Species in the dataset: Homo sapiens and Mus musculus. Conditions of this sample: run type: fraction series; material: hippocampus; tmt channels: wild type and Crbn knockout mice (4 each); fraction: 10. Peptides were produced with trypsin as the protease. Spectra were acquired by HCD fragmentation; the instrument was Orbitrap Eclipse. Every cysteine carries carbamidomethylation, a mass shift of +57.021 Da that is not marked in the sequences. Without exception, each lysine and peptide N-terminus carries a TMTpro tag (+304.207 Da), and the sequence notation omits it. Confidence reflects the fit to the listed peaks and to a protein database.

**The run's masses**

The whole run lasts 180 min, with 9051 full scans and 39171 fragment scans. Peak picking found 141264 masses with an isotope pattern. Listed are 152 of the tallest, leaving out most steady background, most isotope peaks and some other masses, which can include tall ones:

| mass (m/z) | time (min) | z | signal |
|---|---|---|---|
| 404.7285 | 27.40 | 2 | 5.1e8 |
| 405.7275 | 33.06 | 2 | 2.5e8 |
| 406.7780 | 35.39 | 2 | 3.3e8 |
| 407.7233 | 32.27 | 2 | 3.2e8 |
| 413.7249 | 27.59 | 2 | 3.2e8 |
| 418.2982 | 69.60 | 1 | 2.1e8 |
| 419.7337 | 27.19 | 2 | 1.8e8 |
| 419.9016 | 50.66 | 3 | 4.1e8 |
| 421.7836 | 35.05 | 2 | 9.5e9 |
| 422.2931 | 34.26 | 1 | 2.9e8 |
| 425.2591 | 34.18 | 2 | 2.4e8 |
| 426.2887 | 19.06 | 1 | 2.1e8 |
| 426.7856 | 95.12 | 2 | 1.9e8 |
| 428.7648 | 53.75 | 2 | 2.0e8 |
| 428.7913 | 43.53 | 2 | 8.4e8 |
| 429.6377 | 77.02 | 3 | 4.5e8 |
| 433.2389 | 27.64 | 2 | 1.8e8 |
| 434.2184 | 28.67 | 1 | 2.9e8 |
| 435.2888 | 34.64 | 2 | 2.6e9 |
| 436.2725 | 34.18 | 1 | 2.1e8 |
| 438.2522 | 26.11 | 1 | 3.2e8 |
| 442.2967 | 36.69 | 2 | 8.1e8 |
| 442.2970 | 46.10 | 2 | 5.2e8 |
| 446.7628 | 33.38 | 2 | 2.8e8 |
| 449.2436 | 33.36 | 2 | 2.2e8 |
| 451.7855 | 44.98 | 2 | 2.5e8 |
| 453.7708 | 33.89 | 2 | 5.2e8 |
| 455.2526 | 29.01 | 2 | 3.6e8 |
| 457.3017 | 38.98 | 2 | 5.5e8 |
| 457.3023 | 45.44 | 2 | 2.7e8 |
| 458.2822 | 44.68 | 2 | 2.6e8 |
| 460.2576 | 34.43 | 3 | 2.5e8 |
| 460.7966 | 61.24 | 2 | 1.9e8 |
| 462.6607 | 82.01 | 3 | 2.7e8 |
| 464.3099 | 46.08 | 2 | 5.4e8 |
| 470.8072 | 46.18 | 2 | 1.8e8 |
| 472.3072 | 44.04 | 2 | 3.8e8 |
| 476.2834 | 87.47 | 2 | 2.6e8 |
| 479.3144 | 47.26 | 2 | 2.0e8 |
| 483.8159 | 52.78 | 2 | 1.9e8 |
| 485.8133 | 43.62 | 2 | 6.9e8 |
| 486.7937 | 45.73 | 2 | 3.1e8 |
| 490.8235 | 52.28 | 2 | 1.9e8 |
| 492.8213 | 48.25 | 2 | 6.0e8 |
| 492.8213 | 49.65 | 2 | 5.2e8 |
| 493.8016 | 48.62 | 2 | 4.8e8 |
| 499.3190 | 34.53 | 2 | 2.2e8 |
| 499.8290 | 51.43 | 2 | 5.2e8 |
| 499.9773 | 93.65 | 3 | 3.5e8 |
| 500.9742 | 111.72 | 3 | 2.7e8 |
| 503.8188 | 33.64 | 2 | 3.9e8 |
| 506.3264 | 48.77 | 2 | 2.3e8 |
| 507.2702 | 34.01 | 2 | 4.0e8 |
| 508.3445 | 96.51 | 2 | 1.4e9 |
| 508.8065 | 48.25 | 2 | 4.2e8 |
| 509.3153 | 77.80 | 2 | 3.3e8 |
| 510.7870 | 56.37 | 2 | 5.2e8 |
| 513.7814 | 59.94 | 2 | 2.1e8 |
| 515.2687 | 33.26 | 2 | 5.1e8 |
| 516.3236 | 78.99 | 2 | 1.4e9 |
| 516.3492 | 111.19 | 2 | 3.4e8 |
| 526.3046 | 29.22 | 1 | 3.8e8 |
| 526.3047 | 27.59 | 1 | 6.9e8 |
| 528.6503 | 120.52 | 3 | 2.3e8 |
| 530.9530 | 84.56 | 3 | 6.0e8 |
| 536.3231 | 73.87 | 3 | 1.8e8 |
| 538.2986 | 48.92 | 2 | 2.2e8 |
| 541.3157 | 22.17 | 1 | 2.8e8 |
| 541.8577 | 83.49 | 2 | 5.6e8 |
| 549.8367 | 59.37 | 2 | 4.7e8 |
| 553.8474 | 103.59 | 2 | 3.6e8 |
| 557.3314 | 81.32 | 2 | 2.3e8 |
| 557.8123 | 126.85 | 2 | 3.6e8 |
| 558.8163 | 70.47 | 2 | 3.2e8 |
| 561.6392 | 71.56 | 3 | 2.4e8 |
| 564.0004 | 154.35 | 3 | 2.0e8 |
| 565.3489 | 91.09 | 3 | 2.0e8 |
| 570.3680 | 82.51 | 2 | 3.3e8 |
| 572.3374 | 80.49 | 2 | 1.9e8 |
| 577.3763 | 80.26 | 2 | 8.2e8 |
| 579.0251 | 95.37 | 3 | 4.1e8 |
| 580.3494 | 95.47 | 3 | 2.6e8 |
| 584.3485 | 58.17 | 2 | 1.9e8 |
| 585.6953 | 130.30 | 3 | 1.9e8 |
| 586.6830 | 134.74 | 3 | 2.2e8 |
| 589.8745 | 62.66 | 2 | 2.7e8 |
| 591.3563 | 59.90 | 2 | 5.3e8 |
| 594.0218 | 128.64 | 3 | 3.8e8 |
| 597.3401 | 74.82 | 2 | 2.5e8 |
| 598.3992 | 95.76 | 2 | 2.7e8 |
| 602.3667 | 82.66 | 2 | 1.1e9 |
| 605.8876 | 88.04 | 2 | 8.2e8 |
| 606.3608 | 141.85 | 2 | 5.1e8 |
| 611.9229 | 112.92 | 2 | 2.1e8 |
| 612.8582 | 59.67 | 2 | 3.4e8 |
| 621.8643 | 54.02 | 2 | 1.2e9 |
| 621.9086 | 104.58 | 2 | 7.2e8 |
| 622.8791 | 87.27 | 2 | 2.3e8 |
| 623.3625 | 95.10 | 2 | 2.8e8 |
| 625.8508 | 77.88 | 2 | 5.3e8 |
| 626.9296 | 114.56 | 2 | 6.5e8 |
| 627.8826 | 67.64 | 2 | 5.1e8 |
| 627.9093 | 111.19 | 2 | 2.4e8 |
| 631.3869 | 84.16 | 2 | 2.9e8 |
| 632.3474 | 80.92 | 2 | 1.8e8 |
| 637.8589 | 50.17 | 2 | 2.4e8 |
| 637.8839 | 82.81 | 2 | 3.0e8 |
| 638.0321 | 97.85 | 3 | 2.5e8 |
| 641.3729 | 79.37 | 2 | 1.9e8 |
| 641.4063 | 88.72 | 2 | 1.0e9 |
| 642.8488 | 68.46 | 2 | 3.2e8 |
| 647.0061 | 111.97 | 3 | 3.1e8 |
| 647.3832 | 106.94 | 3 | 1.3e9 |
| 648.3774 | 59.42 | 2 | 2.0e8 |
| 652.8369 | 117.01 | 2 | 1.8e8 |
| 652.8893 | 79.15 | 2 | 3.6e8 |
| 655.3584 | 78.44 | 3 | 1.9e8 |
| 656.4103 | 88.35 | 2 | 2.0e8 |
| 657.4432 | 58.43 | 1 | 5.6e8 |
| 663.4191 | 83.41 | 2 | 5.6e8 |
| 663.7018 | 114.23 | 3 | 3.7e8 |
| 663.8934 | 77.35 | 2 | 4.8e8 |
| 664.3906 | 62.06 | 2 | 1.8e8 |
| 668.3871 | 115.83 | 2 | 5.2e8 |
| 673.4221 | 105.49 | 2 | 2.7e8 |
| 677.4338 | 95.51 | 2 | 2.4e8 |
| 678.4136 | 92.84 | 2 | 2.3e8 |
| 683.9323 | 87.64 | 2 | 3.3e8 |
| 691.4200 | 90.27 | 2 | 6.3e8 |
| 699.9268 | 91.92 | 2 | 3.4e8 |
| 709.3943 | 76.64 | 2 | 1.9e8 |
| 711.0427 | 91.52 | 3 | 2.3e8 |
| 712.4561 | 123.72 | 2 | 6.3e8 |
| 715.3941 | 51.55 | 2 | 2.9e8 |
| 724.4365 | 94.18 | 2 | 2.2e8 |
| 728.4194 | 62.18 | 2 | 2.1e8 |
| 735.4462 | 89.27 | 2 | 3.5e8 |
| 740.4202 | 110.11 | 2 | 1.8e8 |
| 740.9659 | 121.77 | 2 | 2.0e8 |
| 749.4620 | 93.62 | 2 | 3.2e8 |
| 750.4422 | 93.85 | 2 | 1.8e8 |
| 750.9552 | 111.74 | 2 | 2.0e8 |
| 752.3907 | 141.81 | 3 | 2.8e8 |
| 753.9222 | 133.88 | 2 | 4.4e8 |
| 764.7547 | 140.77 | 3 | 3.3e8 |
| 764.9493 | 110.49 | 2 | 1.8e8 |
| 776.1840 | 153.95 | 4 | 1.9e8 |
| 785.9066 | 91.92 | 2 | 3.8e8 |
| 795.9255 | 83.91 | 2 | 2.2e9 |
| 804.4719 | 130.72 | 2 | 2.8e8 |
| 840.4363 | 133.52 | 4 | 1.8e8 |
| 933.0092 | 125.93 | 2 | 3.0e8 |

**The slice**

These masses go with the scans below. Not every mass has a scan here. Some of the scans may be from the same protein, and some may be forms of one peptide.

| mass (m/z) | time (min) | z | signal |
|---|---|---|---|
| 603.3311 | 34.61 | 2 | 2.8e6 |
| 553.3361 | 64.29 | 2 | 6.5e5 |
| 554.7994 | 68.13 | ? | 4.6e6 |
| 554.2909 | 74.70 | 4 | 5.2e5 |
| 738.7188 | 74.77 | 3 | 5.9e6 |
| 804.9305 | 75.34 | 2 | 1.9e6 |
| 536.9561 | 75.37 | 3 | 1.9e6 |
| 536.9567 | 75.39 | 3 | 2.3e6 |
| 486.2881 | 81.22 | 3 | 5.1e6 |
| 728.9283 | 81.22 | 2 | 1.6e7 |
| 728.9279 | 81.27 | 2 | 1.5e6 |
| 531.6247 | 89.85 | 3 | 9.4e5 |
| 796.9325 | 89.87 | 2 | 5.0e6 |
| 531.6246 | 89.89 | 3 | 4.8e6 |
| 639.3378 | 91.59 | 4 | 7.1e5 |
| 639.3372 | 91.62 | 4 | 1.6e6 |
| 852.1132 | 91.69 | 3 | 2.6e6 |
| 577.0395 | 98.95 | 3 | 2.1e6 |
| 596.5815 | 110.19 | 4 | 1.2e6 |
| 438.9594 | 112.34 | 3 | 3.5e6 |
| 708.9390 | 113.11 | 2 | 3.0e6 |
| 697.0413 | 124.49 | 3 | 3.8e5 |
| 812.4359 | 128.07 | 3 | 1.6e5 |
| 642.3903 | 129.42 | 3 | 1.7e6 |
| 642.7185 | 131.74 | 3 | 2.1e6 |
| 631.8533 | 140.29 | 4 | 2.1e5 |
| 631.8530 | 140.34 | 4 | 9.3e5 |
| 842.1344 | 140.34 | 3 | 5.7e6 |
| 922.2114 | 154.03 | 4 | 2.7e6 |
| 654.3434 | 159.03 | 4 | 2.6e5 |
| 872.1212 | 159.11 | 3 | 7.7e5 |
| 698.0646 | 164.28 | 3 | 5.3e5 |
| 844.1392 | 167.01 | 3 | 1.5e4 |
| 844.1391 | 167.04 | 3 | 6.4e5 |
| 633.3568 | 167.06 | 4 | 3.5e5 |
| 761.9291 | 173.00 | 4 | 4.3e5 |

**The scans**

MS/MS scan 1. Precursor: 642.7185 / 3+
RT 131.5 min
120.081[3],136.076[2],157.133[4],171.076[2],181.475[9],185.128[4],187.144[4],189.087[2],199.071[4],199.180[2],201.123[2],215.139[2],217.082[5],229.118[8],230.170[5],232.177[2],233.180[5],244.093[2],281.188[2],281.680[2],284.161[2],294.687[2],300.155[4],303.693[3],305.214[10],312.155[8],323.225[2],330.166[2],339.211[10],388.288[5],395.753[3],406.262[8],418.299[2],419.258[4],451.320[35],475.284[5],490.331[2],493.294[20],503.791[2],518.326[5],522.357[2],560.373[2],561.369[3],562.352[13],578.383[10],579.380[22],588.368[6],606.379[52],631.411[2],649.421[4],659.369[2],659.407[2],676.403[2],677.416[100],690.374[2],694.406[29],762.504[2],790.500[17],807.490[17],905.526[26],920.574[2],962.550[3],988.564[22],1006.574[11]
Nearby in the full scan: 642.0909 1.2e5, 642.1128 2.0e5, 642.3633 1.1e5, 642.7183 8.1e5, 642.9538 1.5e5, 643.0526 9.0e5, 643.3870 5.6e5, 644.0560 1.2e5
Interpreted peaks: y1 +K 451.320, y2 +Q 579.380, y3 +N[Deamidated] 694.406, y4 +I 807.490, y5 +I 920.574, b1 +T 406.262, b2 +S 493.294, b3 +I 606.379, b4 +A 677.416, b5 +I 790.500, b6 +D 905.526, b7 +T 1006.574, y2-H2O 561.369, y2-NH3 562.352, y2-NH3++ 281.680, b2-H2O 475.284, b3-H2O 588.368, b4-H2O 659.407, b7-H2O 988.564, a3 578.383, a4 649.421, a5 762.504, int. IA-CO 157.133, int. IA 185.128, int. TI-CO 187.144, int. DT-CO 189.087, int. DT-H2O 199.071, int. SI 201.123, int. TI 215.139, int. DT 217.082, int. ID 229.118, int. N[Deamidated]Q 244.093, int. AID 300.155, int. IDT-H2O 312.155, int. IDT 330.166, intact tag 305.214
Putative peptide: TSIAIDTIIN[Deamidated]QK [very high, 99%]

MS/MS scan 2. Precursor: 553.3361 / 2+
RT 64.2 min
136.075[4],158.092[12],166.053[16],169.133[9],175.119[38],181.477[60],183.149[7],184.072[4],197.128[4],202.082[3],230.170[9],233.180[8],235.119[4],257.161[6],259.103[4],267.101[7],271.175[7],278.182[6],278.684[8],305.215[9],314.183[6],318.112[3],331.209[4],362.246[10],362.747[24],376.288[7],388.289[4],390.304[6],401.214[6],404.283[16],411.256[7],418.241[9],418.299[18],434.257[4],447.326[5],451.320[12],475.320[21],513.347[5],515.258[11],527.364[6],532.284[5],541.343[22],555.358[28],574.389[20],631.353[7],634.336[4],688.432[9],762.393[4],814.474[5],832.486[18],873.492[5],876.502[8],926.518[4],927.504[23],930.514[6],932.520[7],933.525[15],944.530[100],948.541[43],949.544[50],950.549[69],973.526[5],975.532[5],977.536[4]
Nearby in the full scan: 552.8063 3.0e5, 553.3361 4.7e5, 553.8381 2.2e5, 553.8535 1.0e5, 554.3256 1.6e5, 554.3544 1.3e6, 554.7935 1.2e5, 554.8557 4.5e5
Interpreted peaks: y1 +R 175.119, y3 +GV 331.209, y4 +S 418.241, y5 +N 532.284, y6 +V 631.353, b2 +GI 475.320, b3 +V 574.389, b4 +N 688.432, b6 +SG 832.486, y1-NH3 158.092, y2-NH3 257.161, y3-NH3 314.183, y4-NH3 401.214, y5-NH3 515.258, b6-H2O 814.474, a2 447.326, int. NSG 259.103, intact tag 305.215
Putative peptide: GIVNSGVR [very high, 99%]

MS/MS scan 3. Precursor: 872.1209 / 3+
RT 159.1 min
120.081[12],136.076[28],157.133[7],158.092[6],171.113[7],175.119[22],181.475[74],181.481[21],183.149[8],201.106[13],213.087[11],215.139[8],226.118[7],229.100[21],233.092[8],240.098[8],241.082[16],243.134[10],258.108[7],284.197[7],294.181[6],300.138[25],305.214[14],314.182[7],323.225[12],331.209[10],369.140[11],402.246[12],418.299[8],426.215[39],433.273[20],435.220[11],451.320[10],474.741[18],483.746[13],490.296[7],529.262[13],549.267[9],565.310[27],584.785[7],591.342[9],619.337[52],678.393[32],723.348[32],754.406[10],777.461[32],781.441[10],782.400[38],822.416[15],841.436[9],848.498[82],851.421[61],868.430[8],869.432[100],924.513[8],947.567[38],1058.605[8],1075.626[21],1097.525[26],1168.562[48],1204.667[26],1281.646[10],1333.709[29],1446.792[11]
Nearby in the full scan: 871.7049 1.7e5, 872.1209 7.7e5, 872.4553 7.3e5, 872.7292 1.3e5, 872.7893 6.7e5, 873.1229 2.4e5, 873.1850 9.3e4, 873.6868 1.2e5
Interpreted peaks: y1 +R 175.119, y3 +GV 331.209, y4 +A 402.246, y5 +Y 565.310, y6 +I 678.393, y7 +V 777.461, y8 +A 848.498, y9 +V 947.567, y10 +Q 1075.626, y11 +E 1204.667, y12 +E 1333.709, y13 +I 1446.792, b1 +Q 433.273, b2 +G 490.296, b3 +Q[Deamidated] 619.337, b4 +Y 782.400, b5 +S 869.432, b7 +PM 1097.525, b8 +A 1168.562, b9 +I 1281.646, y1-NH3 158.092, y3-NH3 314.182, y10-NH3 1058.605, b5-H2O 851.421, a3 591.342, a4 754.406, a5 841.436, int. VA 171.113, int. PM-CO 201.106, int. IE-CO 215.139, int. PM 229.100, int. EQ-H2O 240.098, int. IE 243.134, int. EQ 258.108, int. AVI 284.197, int. PMA 300.138, imm Y 136.076, intact tag 305.214
Putative peptide: QGQ[Deamidated]YSPMAIEEQVAVIYAGVR [very high, 99%]

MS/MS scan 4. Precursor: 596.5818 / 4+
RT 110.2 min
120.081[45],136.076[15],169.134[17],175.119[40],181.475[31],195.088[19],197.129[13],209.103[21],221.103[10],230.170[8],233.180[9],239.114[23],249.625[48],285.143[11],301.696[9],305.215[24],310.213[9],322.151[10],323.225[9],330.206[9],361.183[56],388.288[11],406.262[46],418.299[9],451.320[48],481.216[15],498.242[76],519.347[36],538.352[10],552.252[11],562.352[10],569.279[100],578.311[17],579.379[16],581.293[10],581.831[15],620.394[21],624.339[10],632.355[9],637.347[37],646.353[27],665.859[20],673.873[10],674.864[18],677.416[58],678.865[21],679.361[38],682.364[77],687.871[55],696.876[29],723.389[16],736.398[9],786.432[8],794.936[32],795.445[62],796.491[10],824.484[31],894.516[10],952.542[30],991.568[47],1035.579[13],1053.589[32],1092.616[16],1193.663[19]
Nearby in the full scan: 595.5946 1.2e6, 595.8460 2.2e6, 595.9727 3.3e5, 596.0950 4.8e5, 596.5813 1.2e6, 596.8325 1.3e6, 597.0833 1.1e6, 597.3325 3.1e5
Interpreted peaks: y1 +R 175.119, y3 +GE 361.183, y4 +H 498.242, y4++ 249.625, y5 +A 569.279, y5++ 285.143, y6 +L 682.364, y7 +L 795.445, y8 +V 894.516, y9 +P 991.568, y10 +T 1092.616, y11 +T 1193.663, y12++ +H 665.859, b1 +T 406.262, b2 +I 519.347, b3 +T 620.394, b4 +G 677.416, b5 +F 824.484, b6 +Q 952.542, b7 +T 1053.589, b9++ +HT 646.353, b10++ +T 696.876, b12++ +PV 794.936, y4-NH3 481.216, y5-NH3 552.252, b7-H2O 1035.579, b9-H2O++ 637.347, b10-H2O++ 687.871, b11-H2O++ 736.398, a5 796.491, int. PV-CO 169.134, int. HG 195.088, int. PV 197.129, int. AH 209.103, int. TH-H2O 221.103, int. TH 239.114, int. PVL 310.213, imm F 120.081, intact tag 305.215
Putative peptide: TITGFQTHTTPVLLAHGER [very high, 99%]

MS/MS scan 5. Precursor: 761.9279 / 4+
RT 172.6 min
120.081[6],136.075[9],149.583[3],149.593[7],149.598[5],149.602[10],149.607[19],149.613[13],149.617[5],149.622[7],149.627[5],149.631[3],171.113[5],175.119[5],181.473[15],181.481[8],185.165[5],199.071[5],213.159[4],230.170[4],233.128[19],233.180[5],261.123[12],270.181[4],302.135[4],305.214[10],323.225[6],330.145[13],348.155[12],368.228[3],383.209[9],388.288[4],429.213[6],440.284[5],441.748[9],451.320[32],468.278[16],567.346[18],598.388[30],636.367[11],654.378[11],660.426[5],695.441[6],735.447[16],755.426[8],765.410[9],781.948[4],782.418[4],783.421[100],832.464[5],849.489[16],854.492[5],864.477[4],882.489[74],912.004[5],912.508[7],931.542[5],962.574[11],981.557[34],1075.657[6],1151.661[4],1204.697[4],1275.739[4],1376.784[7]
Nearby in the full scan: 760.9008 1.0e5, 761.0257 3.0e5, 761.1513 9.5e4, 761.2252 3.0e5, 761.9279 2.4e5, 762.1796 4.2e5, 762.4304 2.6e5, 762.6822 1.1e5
Interpreted peaks: y1 +K 451.320, y2 +F 598.388, y3 +H 735.447, y3++ 368.228, y4 +N 849.489, y5 +L 962.574, y6 +L 1075.657, y7 +E 1204.697, y8 +A 1275.739, y9 +T 1376.784, y11++ +SV 781.948, y13++ +PY 912.004, b1 +Y 468.278, b2 +V 567.346, b3 +S 654.378, b4 +E 783.421, b5 +V 882.489, b6 +V 981.557, b8 +IG 1151.661, y4-NH3 832.464, b3-H2O 636.367, b4-H2O 765.410, b5-H2O 864.477, a1 440.284, a4 755.426, a5 854.492, int. IG 171.113, int. VI-CO 185.165, int. VI 213.159, int. PY-CO 233.128, int. PY 261.123, int. VIG 270.181, int. TAE 302.135, int. PYS-H2O 330.145, int. PYS 348.155, imm F 120.081, imm Y 136.075, intact tag 305.214, y13++ 13C 912.508
Putative peptide: YVSEVVIGAPYSVTAELLNHFK [very high, 99%]

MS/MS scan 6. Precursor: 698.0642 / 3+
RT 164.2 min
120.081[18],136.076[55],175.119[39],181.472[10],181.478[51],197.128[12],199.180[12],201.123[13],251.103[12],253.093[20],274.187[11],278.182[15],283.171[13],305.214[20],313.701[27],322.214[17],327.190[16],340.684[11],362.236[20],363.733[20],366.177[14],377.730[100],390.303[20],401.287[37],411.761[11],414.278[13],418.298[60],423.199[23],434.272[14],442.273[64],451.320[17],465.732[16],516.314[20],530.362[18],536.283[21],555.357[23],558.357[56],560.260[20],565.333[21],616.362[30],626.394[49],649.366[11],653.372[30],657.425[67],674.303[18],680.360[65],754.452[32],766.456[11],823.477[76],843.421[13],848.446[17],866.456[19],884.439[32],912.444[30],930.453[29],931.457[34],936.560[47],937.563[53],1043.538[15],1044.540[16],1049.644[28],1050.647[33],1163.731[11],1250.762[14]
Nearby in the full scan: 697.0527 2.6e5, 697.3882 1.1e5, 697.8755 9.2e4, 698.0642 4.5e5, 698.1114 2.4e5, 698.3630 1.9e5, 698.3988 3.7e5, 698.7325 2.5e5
Interpreted peaks: y1 +R 175.119, y3 +II 401.287, y4 +D 516.314, y5 +H 653.372, y5++ 327.190, y6 +I 766.456, y7 +G 823.477, y8 +L 936.560, y9 +L 1049.644, b1 +I 418.298, b2 +M[Oxidation] 565.333, b3 +D 680.360, b4 +Y 843.421, b5 +S 930.453, b6 +L 1043.538, b3-CH4SO 616.362, b5-CH4SO 866.456, b5-H2O 912.444, a1 390.303, int. IHD 366.177, int. GIHD 423.199, imm Y 136.076, intact tag 305.214, b5 13C 931.457, y8 13C 937.563, b6 13C 1044.540, y9 13C 1050.647
Putative peptide: IM[Oxidation]DYSLLLGIHDIIR [very high, 99%]

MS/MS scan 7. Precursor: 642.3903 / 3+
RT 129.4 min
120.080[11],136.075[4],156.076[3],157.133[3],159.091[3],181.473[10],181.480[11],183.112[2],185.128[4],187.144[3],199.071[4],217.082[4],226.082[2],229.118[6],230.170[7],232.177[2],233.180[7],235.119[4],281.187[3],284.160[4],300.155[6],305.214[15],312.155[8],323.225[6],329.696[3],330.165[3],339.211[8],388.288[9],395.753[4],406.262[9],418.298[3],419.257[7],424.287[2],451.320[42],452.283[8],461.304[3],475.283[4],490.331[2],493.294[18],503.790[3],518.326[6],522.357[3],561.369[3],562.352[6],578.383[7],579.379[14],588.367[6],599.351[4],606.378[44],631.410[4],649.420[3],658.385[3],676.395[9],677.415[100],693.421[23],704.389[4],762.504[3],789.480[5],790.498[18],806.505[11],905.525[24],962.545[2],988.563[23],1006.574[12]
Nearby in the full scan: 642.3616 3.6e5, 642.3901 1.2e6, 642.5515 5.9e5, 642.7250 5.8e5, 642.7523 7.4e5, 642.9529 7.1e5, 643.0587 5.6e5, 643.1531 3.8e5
Against scan 1, the neutral mass is about 0.98 Da lighter. Shared peaks include that scan's b2, b3, b4, b5, b6, b7, y1 and y2. Moved by the same mass: that scan's y3 to 693.421, y4 to 806.505.
Interpreted peaks: y1 +K 451.320, y2 +Q 579.379, y3 +N 693.421, y4 +I 806.505, b1 +T 406.262, b2 +S 493.294, b3 +I 606.378, b4 +A 677.415, b5 +I 790.498, b6 +D 905.525, b7 +T 1006.574, y2-H2O 561.369, y2-NH3 562.352, y3-NH3 676.395, y4-NH3 789.480, b2-H2O 475.283, b3-H2O 588.367, b7-H2O 988.563, a3 578.383, a4 649.420, a5 762.504, int. IA-CO 157.133, int. IA 185.128, int. DT-H2O 199.071, int. DT 217.082, int. ID 229.118, int. AID 300.155, int. IDT-H2O 312.155, int. IDT 330.165, intact tag 305.214
Putative peptide: TSIAIDTIINQK [very high, 99%]

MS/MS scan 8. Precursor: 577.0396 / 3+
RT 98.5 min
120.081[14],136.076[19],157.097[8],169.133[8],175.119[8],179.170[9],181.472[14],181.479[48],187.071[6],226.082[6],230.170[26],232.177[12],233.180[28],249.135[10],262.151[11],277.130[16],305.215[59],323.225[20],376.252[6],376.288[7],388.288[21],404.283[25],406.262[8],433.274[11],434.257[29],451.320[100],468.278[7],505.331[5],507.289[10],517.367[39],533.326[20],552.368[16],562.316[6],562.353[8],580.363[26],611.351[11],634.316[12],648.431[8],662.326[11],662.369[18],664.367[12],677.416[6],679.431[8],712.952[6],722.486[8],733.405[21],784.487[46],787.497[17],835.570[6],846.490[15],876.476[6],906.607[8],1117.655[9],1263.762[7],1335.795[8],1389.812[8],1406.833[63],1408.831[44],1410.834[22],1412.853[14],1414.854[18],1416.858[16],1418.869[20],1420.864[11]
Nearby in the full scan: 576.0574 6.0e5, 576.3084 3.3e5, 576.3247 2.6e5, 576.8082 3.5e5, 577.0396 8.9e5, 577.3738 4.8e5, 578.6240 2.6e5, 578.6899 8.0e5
Interpreted peaks: y1 +K 451.320, y6++ 648.431, b1 +E 434.257, b2 +V 533.326, b3 +E 662.369, b4 +A 733.405, b5 +L 846.490, a1 406.262, a2 505.331, intact tag 305.215
Putative peptide: EVEALKK [high, 90%]

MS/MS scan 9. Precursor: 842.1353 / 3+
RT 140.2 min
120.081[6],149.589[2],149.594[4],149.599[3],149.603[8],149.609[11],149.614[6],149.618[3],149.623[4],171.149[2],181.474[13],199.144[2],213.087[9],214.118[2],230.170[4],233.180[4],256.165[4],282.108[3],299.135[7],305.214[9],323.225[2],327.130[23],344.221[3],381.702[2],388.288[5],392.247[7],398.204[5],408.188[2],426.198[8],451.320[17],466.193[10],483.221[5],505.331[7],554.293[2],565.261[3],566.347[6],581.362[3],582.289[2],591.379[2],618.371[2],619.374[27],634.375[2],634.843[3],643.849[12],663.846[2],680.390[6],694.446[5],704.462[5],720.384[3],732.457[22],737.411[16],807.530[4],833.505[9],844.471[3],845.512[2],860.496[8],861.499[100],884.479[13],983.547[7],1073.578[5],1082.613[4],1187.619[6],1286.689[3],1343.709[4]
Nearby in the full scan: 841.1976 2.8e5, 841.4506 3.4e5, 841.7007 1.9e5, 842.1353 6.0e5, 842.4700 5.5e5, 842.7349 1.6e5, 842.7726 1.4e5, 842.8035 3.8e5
Interpreted peaks: y1 +K 451.320, y2 +D 566.347, y3 +N 680.390, y4 +G 737.411, y5 +F 884.479, y6 +V 983.547, y7 +V 1082.613, b1 +S 392.247, b2 +L 505.331, b3 +N 619.374, b4 +L 732.457, b5 +E 861.499, b7 +PD 1073.578, b8 +N 1187.619, b9 +V 1286.689, b10 +G 1343.709, y4-NH3 720.384, b5-NH3 844.471, a3 591.379, a4 704.462, a5 833.505, int. VV-CO 171.149, int. VV 199.144, int. PD 213.087, int. NV 214.118, int. VGV 256.165, int. PDN 327.130, int. PDNV 426.198, int. PDNVG 483.221, int. PDNVGV 582.289, imm F 120.081, intact tag 305.214
Putative peptide: SLNLEPDNVGVVVFGNDK [very high, 99%]

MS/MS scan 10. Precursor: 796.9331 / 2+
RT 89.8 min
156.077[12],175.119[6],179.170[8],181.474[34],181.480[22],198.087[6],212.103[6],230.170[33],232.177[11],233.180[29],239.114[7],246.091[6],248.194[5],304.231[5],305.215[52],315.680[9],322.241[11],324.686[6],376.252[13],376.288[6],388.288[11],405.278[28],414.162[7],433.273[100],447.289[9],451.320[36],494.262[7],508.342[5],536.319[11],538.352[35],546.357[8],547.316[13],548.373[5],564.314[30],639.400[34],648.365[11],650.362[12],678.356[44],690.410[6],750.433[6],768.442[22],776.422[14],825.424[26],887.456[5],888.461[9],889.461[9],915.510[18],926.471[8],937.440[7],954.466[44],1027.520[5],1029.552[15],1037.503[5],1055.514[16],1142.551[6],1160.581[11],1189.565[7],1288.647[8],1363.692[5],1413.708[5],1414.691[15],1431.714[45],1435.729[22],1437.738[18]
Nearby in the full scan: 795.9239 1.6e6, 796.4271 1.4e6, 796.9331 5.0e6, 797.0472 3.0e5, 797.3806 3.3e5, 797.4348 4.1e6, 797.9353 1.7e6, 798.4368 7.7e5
Interpreted peaks: y1 +K 451.320, y2 +S 538.352, y3 +T 639.400, y4 +E 768.442, y5 +F 915.510, y6 +N 1029.552, b1 +Q 433.273, b2 +M 564.314, b3 +N 678.356, b4 +F 825.424, b5 +E 954.466, b6 +T 1055.514, b7 +S 1142.551, y4-H2O 750.433, b5-NH3 937.440, b6-H2O 1037.503, a1 405.278, a2 536.319, a3 650.362, a5 926.471, a6 1027.520, int. MN 246.091, intact tag 305.215
Putative peptide: QMNFETSK [very high, 99%]

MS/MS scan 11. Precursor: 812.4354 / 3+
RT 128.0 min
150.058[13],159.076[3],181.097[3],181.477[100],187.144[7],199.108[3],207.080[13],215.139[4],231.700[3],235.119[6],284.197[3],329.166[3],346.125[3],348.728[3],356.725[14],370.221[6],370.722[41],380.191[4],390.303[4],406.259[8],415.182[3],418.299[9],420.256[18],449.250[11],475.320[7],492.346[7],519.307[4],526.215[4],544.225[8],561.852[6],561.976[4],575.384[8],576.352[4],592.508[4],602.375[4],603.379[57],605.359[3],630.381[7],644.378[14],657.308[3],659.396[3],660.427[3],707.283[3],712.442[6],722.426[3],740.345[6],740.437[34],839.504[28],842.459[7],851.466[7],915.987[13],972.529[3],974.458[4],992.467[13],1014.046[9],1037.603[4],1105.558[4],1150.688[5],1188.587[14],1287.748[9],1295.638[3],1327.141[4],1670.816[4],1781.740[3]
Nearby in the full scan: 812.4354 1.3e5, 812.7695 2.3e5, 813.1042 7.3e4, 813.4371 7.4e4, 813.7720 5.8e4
Interpreted peaks: y1 +M 150.058, y2 +G 207.080, b1 +L 418.299, b2 +G 475.320, b3 +Q 603.379, b4 +H 740.437, b4++ 370.722, b5 +V 839.504, b5++ 420.256, b7 +PT 1037.603, b7++ 519.307, b8 +L 1150.688, b9 +H 1287.748, b9++ 644.378, b13++ 851.466, b14++ +E 915.987, b15++ +L 972.529, b4-H2O 722.426, b13-H2O++ 842.459, b16-H2O++ 1014.046, a1 390.303, a3 575.384, a4 712.442, int. PT-H2O 181.097, int. TL-CO 187.144, int. PT 199.108, int. TL 215.139, int. HP 235.119, int. SEE 346.125, int. PTSE 415.182, int. PTLH 449.250, int. PTSEE 544.225, int. PTSEEL 657.308
Putative peptide: LGQHVPTLHPTSEELTIAGM [very high, 99%]

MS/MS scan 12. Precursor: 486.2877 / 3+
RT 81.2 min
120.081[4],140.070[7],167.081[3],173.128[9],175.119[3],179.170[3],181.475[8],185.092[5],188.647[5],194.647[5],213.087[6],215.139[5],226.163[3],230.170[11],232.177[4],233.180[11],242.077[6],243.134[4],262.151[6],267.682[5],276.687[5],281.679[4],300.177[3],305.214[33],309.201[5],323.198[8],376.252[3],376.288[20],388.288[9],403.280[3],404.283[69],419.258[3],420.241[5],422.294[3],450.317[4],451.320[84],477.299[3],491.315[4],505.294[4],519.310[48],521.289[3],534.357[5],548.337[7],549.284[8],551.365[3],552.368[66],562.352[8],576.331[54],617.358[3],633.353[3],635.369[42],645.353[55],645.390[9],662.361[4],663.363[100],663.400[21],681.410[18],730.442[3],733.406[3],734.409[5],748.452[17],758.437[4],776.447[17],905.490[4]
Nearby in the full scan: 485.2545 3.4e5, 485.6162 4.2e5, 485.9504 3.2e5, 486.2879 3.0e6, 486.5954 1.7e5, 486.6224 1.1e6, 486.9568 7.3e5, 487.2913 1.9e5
Interpreted peaks: y1 +K 451.320, y1++ 226.163, y2 +T 552.368, y2++ 276.687, y3 +E 681.410, b1 +V 404.283, b2 +N[Deamidated] 519.310, b3 +G 576.331, b4 +S 663.363, b5 +L 776.447, b6 +E 905.490, y2-H2O 534.357, y2-H2O++ 267.682, y3-H2O 663.400, b4-H2O 645.353, b5-H2O 758.437, a1 376.288, a2 491.315, a3 548.337, a4 635.369, a5 748.452, int. LE-CO 215.139, int. LE 243.134, intact tag 305.214
Putative peptide: VN[Deamidated]GSLETK [very high, 99%]

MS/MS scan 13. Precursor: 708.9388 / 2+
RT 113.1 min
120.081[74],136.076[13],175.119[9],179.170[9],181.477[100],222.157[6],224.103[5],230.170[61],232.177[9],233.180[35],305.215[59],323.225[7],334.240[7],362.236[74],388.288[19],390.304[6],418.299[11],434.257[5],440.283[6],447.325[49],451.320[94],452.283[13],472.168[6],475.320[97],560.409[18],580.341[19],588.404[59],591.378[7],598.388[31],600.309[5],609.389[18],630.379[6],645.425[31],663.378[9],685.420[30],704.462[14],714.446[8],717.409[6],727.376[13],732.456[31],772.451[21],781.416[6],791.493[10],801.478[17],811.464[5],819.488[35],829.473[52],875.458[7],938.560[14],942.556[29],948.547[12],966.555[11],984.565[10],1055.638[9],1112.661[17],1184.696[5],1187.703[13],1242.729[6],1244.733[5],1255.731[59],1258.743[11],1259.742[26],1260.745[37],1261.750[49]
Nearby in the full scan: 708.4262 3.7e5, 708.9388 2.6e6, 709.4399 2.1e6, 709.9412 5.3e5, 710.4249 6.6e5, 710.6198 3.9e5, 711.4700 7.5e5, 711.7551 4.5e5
Interpreted peaks: y1 +K 451.320, y2 +F 598.388, y3 +S 685.420, y4 +S 772.451, y5 +G 829.473, y6 +L 942.556, y7 +L 1055.638, b1 +G 362.236, b2 +L 475.320, b3 +L 588.404, b4 +G 645.425, b5 +S 732.456, b6 +S 819.488, b7 +F 966.555, y5-H2O 811.464, b5-H2O 714.446, b6-H2O 801.478, b7-H2O 948.547, a1 334.240, a2 447.325, a3 560.409, a5 704.462, a6 791.493, a7 938.560, imm F 120.081, intact tag 305.215
Putative peptide: GLLGSSFK [very high, 99%]

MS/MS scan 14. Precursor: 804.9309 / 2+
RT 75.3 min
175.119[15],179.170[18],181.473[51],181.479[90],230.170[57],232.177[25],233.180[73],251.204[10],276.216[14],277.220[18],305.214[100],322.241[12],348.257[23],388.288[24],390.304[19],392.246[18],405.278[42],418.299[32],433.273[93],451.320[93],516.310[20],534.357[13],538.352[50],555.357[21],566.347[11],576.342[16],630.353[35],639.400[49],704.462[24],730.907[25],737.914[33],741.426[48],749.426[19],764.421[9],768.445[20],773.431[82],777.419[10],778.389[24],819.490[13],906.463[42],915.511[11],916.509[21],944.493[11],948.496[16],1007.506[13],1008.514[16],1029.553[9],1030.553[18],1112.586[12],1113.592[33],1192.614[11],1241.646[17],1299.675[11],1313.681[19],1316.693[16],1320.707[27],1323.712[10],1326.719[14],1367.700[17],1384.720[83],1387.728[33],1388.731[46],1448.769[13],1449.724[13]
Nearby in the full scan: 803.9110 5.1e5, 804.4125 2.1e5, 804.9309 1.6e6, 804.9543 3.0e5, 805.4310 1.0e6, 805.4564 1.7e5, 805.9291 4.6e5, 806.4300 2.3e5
Compared with scan 10, this peptide measures about 16.00 Da heavier. Shared peaks include scan 10's b1, y1, y2, y3, y4, y5 and y6.
Interpreted peaks: y1 +K 451.320, y2 +S 538.352, y3 +T 639.400, y4 +E 768.445, y5 +F 915.511, y6 +N 1029.553, b1 +Q 433.273, y7-CH4SO 1112.586, b2-CH4SO 516.310, b3-CH4SO 630.353, b4-CH4SO 777.419, b5-CH4SO 906.463, b6-CH4SO 1007.506, a1 405.278, intact tag 305.214
Putative peptide: QM[Oxidation]NFETSK [very high, 99%]

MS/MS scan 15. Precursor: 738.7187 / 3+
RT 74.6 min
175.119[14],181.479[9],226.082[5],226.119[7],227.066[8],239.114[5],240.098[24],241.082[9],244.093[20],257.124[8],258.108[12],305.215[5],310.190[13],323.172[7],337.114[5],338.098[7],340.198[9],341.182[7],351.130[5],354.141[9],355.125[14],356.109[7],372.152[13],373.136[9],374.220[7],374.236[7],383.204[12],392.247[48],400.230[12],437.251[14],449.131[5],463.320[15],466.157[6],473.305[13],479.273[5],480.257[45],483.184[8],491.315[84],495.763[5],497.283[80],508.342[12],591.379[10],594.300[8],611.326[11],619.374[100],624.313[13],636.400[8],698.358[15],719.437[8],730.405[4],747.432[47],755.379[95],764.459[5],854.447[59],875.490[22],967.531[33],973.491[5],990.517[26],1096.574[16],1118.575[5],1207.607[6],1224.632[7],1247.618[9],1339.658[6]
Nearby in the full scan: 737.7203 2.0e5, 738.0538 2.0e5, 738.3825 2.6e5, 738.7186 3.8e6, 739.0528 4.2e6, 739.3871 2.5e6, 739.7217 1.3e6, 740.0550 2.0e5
Interpreted peaks: y1 +R 175.119, y3 +PQ 400.230, y4 +P 497.283, y5 +N 611.326, y6 +S 698.358, y7 +G 755.379, y8 +V 854.447, y9 +L 967.531, y10 +E 1096.574, y11 +Q 1224.632, y12 +D 1339.658, b1 +S 392.247, b2 +V 491.315, b3 +Q 619.374, b4 +Q 747.432, b5 +Q 875.490, b6 +D 990.517, b7 +Q 1118.575, b8 +E 1247.618, y3-NH3 383.204, y4-H2O 479.273, y4-NH3 480.257, y5-NH3 594.300, y11-NH3 1207.607, b2-H2O 473.305, b4-NH3 730.405, b6-NH3 973.491, a2 463.320, a3 591.379, a4 719.437, int. PQ 226.119, int. QE-H2O 240.098, int. QD 244.093, int. QQ 257.124, int. QE 258.108, int. PPQ 323.172, int. DQE-H2O 355.125, int. QQD 372.152, int. DQE 373.136, intact tag 305.215
Putative peptide: SVQQQDQELVGSNPPQR [very high, 99%]

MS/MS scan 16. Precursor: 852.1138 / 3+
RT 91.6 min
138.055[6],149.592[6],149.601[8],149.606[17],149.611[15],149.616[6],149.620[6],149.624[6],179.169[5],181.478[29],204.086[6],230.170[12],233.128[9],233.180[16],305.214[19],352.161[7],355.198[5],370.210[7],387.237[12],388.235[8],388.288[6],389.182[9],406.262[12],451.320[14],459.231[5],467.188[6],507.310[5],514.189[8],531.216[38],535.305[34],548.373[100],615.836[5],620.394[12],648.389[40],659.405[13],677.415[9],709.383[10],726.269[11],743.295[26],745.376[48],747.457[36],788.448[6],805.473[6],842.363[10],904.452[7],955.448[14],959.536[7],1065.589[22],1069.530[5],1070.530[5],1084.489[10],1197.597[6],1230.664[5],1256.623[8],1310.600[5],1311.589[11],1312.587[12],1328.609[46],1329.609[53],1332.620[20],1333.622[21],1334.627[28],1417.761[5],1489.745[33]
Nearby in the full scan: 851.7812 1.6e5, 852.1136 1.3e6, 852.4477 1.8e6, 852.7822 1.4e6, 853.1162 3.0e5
Interpreted peaks: y1 +K 451.320, y2 +P 548.373, y3 +E 677.415, y4 +Q 805.473, y6 +PY 1065.589, b1 +T 406.262, b2 +E 535.305, b3 +I 648.389, b4 +V 747.457, b6 +PD 959.536, b8 +RD 1230.664, b8++ 615.836, b11 +GSD 1489.745, b11++ 745.376, y3-H2O 659.405, y4-NH3 788.448, a2 507.310, a3 620.394, int. PYQ 389.182, intact tag 305.214
Putative peptide: TEIVPDRDGSDPYQEPK [very high, 99%]

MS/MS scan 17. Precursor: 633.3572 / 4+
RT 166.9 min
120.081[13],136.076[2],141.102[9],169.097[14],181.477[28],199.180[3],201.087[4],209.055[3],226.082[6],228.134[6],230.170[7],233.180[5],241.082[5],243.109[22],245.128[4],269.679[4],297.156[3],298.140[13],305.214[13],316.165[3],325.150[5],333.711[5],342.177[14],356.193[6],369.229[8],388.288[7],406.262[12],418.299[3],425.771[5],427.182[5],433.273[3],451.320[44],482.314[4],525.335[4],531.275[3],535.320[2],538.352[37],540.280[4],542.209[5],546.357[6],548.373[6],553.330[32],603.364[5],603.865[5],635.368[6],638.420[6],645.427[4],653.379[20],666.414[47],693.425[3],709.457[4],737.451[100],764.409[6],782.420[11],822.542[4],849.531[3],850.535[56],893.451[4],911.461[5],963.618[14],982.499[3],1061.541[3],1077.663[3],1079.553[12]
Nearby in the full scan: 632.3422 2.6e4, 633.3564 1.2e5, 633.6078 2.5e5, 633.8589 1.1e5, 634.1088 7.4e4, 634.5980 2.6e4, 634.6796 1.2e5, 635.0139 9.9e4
Interpreted peaks: y1 +K 451.320, y2 +S 538.352, y2++ 269.679, y3 +D 653.379, y4 +E 782.420, y5 +E 911.461, y6 +A 982.499, y7 +P 1079.553, y7++ 540.280, b1 +T 406.262, b2 +F 553.330, b3 +L 666.414, b4 +A 737.451, b5 +L 850.535, b6 +I 963.618, b7 +N 1077.663, y3-H2O 635.368, y4-H2O 764.409, y5-H2O 893.451, y7-H2O 1061.541, y7-H2O++ 531.275, b2-H2O 535.320, a2 525.335, a3 638.420, a4 709.457, a5 822.542, int. PA-CO 141.102, int. PA 169.097, int. AE 201.087, int. IN 228.134, int. NQ 243.109, int. FP 245.128, int. PAE 298.140, int. FPA 316.165, int. NQV 342.177, int. INQ 356.193, int. PAEE 427.182, int. PAEED 542.209, imm F 120.081, intact tag 305.214
Putative peptide: TFLALINQVFPAEEDSK [very high, 99%]

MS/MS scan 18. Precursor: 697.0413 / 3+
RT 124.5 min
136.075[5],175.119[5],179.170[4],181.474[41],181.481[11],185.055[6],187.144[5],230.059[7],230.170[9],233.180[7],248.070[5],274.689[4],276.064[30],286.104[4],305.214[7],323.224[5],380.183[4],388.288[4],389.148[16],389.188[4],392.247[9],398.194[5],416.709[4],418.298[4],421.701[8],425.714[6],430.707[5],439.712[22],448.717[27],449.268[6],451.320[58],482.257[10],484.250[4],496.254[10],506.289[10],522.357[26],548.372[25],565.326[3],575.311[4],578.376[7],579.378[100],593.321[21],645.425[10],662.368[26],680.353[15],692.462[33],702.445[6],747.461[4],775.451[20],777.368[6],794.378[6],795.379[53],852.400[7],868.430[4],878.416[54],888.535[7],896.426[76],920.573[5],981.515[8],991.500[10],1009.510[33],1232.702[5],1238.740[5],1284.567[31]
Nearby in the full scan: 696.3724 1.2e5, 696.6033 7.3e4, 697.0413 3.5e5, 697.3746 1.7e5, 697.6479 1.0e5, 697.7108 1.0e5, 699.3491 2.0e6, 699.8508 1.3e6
Interpreted peaks: y1 +K 451.320, y2 +A 522.357, y3 +G 579.378, y4 +L 692.462, y6 +DL 920.573, b1 +S 392.247, b2 +G 449.268, b3 +G 506.289, b4 +S 593.321, b5 +S 680.353, b6 +D 795.379, b7 +T 896.426, b8 +I 1009.510, b10 +CD 1284.567, b4-H2O 575.311, b6-H2O 777.368, b7-H2O 878.416, b8-H2O 991.500, a4 565.326, a7 868.430, a8 981.515, int. CD-CO 248.070, int. CD 276.064, int. ICD 389.148, intact tag 305.214
Putative peptide: SGGSSDTICDLLGAK [very high, 99%]

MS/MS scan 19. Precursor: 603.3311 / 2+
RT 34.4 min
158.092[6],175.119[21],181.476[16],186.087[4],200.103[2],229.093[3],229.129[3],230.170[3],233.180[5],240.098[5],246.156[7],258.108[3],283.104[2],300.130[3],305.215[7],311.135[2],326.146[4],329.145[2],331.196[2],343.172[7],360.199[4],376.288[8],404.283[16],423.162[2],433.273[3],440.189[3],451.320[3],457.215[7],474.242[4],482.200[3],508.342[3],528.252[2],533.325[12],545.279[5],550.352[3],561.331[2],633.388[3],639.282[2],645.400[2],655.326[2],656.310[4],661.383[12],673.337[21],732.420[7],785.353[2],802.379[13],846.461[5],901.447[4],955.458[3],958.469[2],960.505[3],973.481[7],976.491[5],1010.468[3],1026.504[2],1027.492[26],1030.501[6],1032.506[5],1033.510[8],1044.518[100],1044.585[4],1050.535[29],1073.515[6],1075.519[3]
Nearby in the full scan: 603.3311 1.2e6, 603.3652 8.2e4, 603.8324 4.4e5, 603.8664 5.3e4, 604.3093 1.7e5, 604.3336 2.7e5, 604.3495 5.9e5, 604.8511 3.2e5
Interpreted peaks: y1 +R 175.119, y2 +A 246.156, y3 +N 360.199, y4 +N 474.242, y5 +A 545.279, y6 +Q 673.337, y7 +E 802.379, b1 +V 404.283, b2 +E 533.325, b3 +Q 661.383, b4 +A 732.420, b5 +N 846.461, b6 +N 960.505, y1-NH3 158.092, y2-NH3 229.129, y3-NH3 343.172, y4-NH3 457.215, y5-NH3 528.252, y6-NH3 656.310, y7-NH3 785.353, a1 376.288, a3 633.388, int. ANN 300.130, int. EQA-H2O 311.135, int. EQA 329.145, intact tag 305.215
Putative peptide: VEQANNAR [very high, 99%]

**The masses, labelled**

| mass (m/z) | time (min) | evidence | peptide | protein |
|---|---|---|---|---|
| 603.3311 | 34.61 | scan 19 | VEQANNAR | Myo6 |
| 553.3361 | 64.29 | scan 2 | GIVNSGVR | Psmd2 |
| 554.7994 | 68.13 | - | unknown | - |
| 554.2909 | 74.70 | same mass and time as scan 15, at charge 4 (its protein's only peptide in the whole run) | SVQQQDQELVGSNPPQR | Dpp6 (rests on one peptide) |
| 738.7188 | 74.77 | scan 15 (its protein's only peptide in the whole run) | SVQQQDQELVGSNPPQR | Dpp6 (rests on one peptide) |
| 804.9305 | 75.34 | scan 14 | QM[Oxidation]NFETSK | Vdac1 |
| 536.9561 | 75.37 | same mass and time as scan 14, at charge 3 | QM[Oxidation]NFETSK | Vdac1 |
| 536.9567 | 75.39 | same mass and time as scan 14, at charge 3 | QM[Oxidation]NFETSK | Vdac1 |
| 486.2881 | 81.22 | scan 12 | VN[Deamidated]GSLETK | Vdac1 |
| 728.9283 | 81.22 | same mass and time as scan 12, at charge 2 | VN[Deamidated]GSLETK | Vdac1 |
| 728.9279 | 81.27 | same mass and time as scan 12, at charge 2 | VN[Deamidated]GSLETK | Vdac1 |
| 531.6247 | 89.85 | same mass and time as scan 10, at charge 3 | QMNFETSK | Vdac1 |
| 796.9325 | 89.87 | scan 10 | QMNFETSK | Vdac1 |
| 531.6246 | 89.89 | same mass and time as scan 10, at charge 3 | QMNFETSK | Vdac1 |
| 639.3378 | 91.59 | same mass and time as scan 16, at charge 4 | TEIVPDRDGSDPYQEPK | Pcyt2 |
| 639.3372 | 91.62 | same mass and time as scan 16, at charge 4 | TEIVPDRDGSDPYQEPK | Pcyt2 |
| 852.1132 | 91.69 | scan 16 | TEIVPDRDGSDPYQEPK | Pcyt2 |
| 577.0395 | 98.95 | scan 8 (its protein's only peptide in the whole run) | EVEALKK | Bnip3l (rests on one peptide) |
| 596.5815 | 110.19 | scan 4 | TITGFQTHTTPVLLAHGER | Psmd2 |
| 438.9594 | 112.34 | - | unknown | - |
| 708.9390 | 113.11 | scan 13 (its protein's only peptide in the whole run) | GLLGSSFK | Gldc (rests on one peptide) |
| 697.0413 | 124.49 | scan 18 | SGGSSDTICDLLGAK | Nt5c2 |
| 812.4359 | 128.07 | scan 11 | LGQHVPTLHPTSEELTIAGM | Sar1a (or a close relative) |
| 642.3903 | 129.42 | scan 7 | TSIAIDTIINQK | Atp5f1a |
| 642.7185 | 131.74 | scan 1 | TSIAIDTIIN[Deamidated]QK | Atp5f1a |
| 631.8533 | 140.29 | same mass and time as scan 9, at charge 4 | SLNLEPDNVGVVVFGNDK | Atp5f1a |
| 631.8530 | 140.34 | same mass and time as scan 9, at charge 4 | SLNLEPDNVGVVVFGNDK | Atp5f1a |
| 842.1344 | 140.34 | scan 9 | SLNLEPDNVGVVVFGNDK | Atp5f1a |
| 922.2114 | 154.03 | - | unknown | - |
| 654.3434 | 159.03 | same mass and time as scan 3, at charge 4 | QGQ[Deamidated]YSPMAIEEQVAVIYAGVR | Atp5f1a |
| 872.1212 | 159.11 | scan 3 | QGQ[Deamidated]YSPMAIEEQVAVIYAGVR | Atp5f1a |
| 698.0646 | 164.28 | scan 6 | IM[Oxidation]DYSLLLGIHDIIR | Pip4k2c |
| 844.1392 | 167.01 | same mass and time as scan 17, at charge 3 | TFLALINQVFPAEEDSK | Myo6 |
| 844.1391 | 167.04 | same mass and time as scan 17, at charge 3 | TFLALINQVFPAEEDSK | Myo6 |
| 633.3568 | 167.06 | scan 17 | TFLALINQVFPAEEDSK | Myo6 |
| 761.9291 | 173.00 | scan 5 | YVSEVVIGAPYSVTAELLNHFK | Pcyt2 |

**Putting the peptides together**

- Scans 1, 3, 7 and 9: 3 peptides of ATP synthase F(1) complex subunit alpha, mitochondrial (Atp5f1a, Q03265). These scans cover residues 106-123, 219-230 and 473-493 of its 553 residues.
- Scans 2 and 4: 2 peptides of 26S proteasome non-ATPase regulatory subunit 2 (Psmd2, Q8VDM4). These scans cover residues 449-456 and 861-879 of its 908 residues.
- Scans 5 and 16: 2 peptides of Ethanolamine-phosphate cytidylyltransferase (Pcyt2, Q922E4). These scans cover residues 298-319 and 328-344 of its 404 residues.
- Scans 10, 12 and 14: 2 peptides of Non-selective voltage-gated ion channel VDAC1 (Vdac1, Q60932). These scans cover residues 67-74 and 167-174 of its 296 residues.
- Scans 17 and 19: 2 peptides of Unconventional myosin-VI (Myo6, Q64331). These scans cover residues 40-56 and 413-420 of its 1262 residues.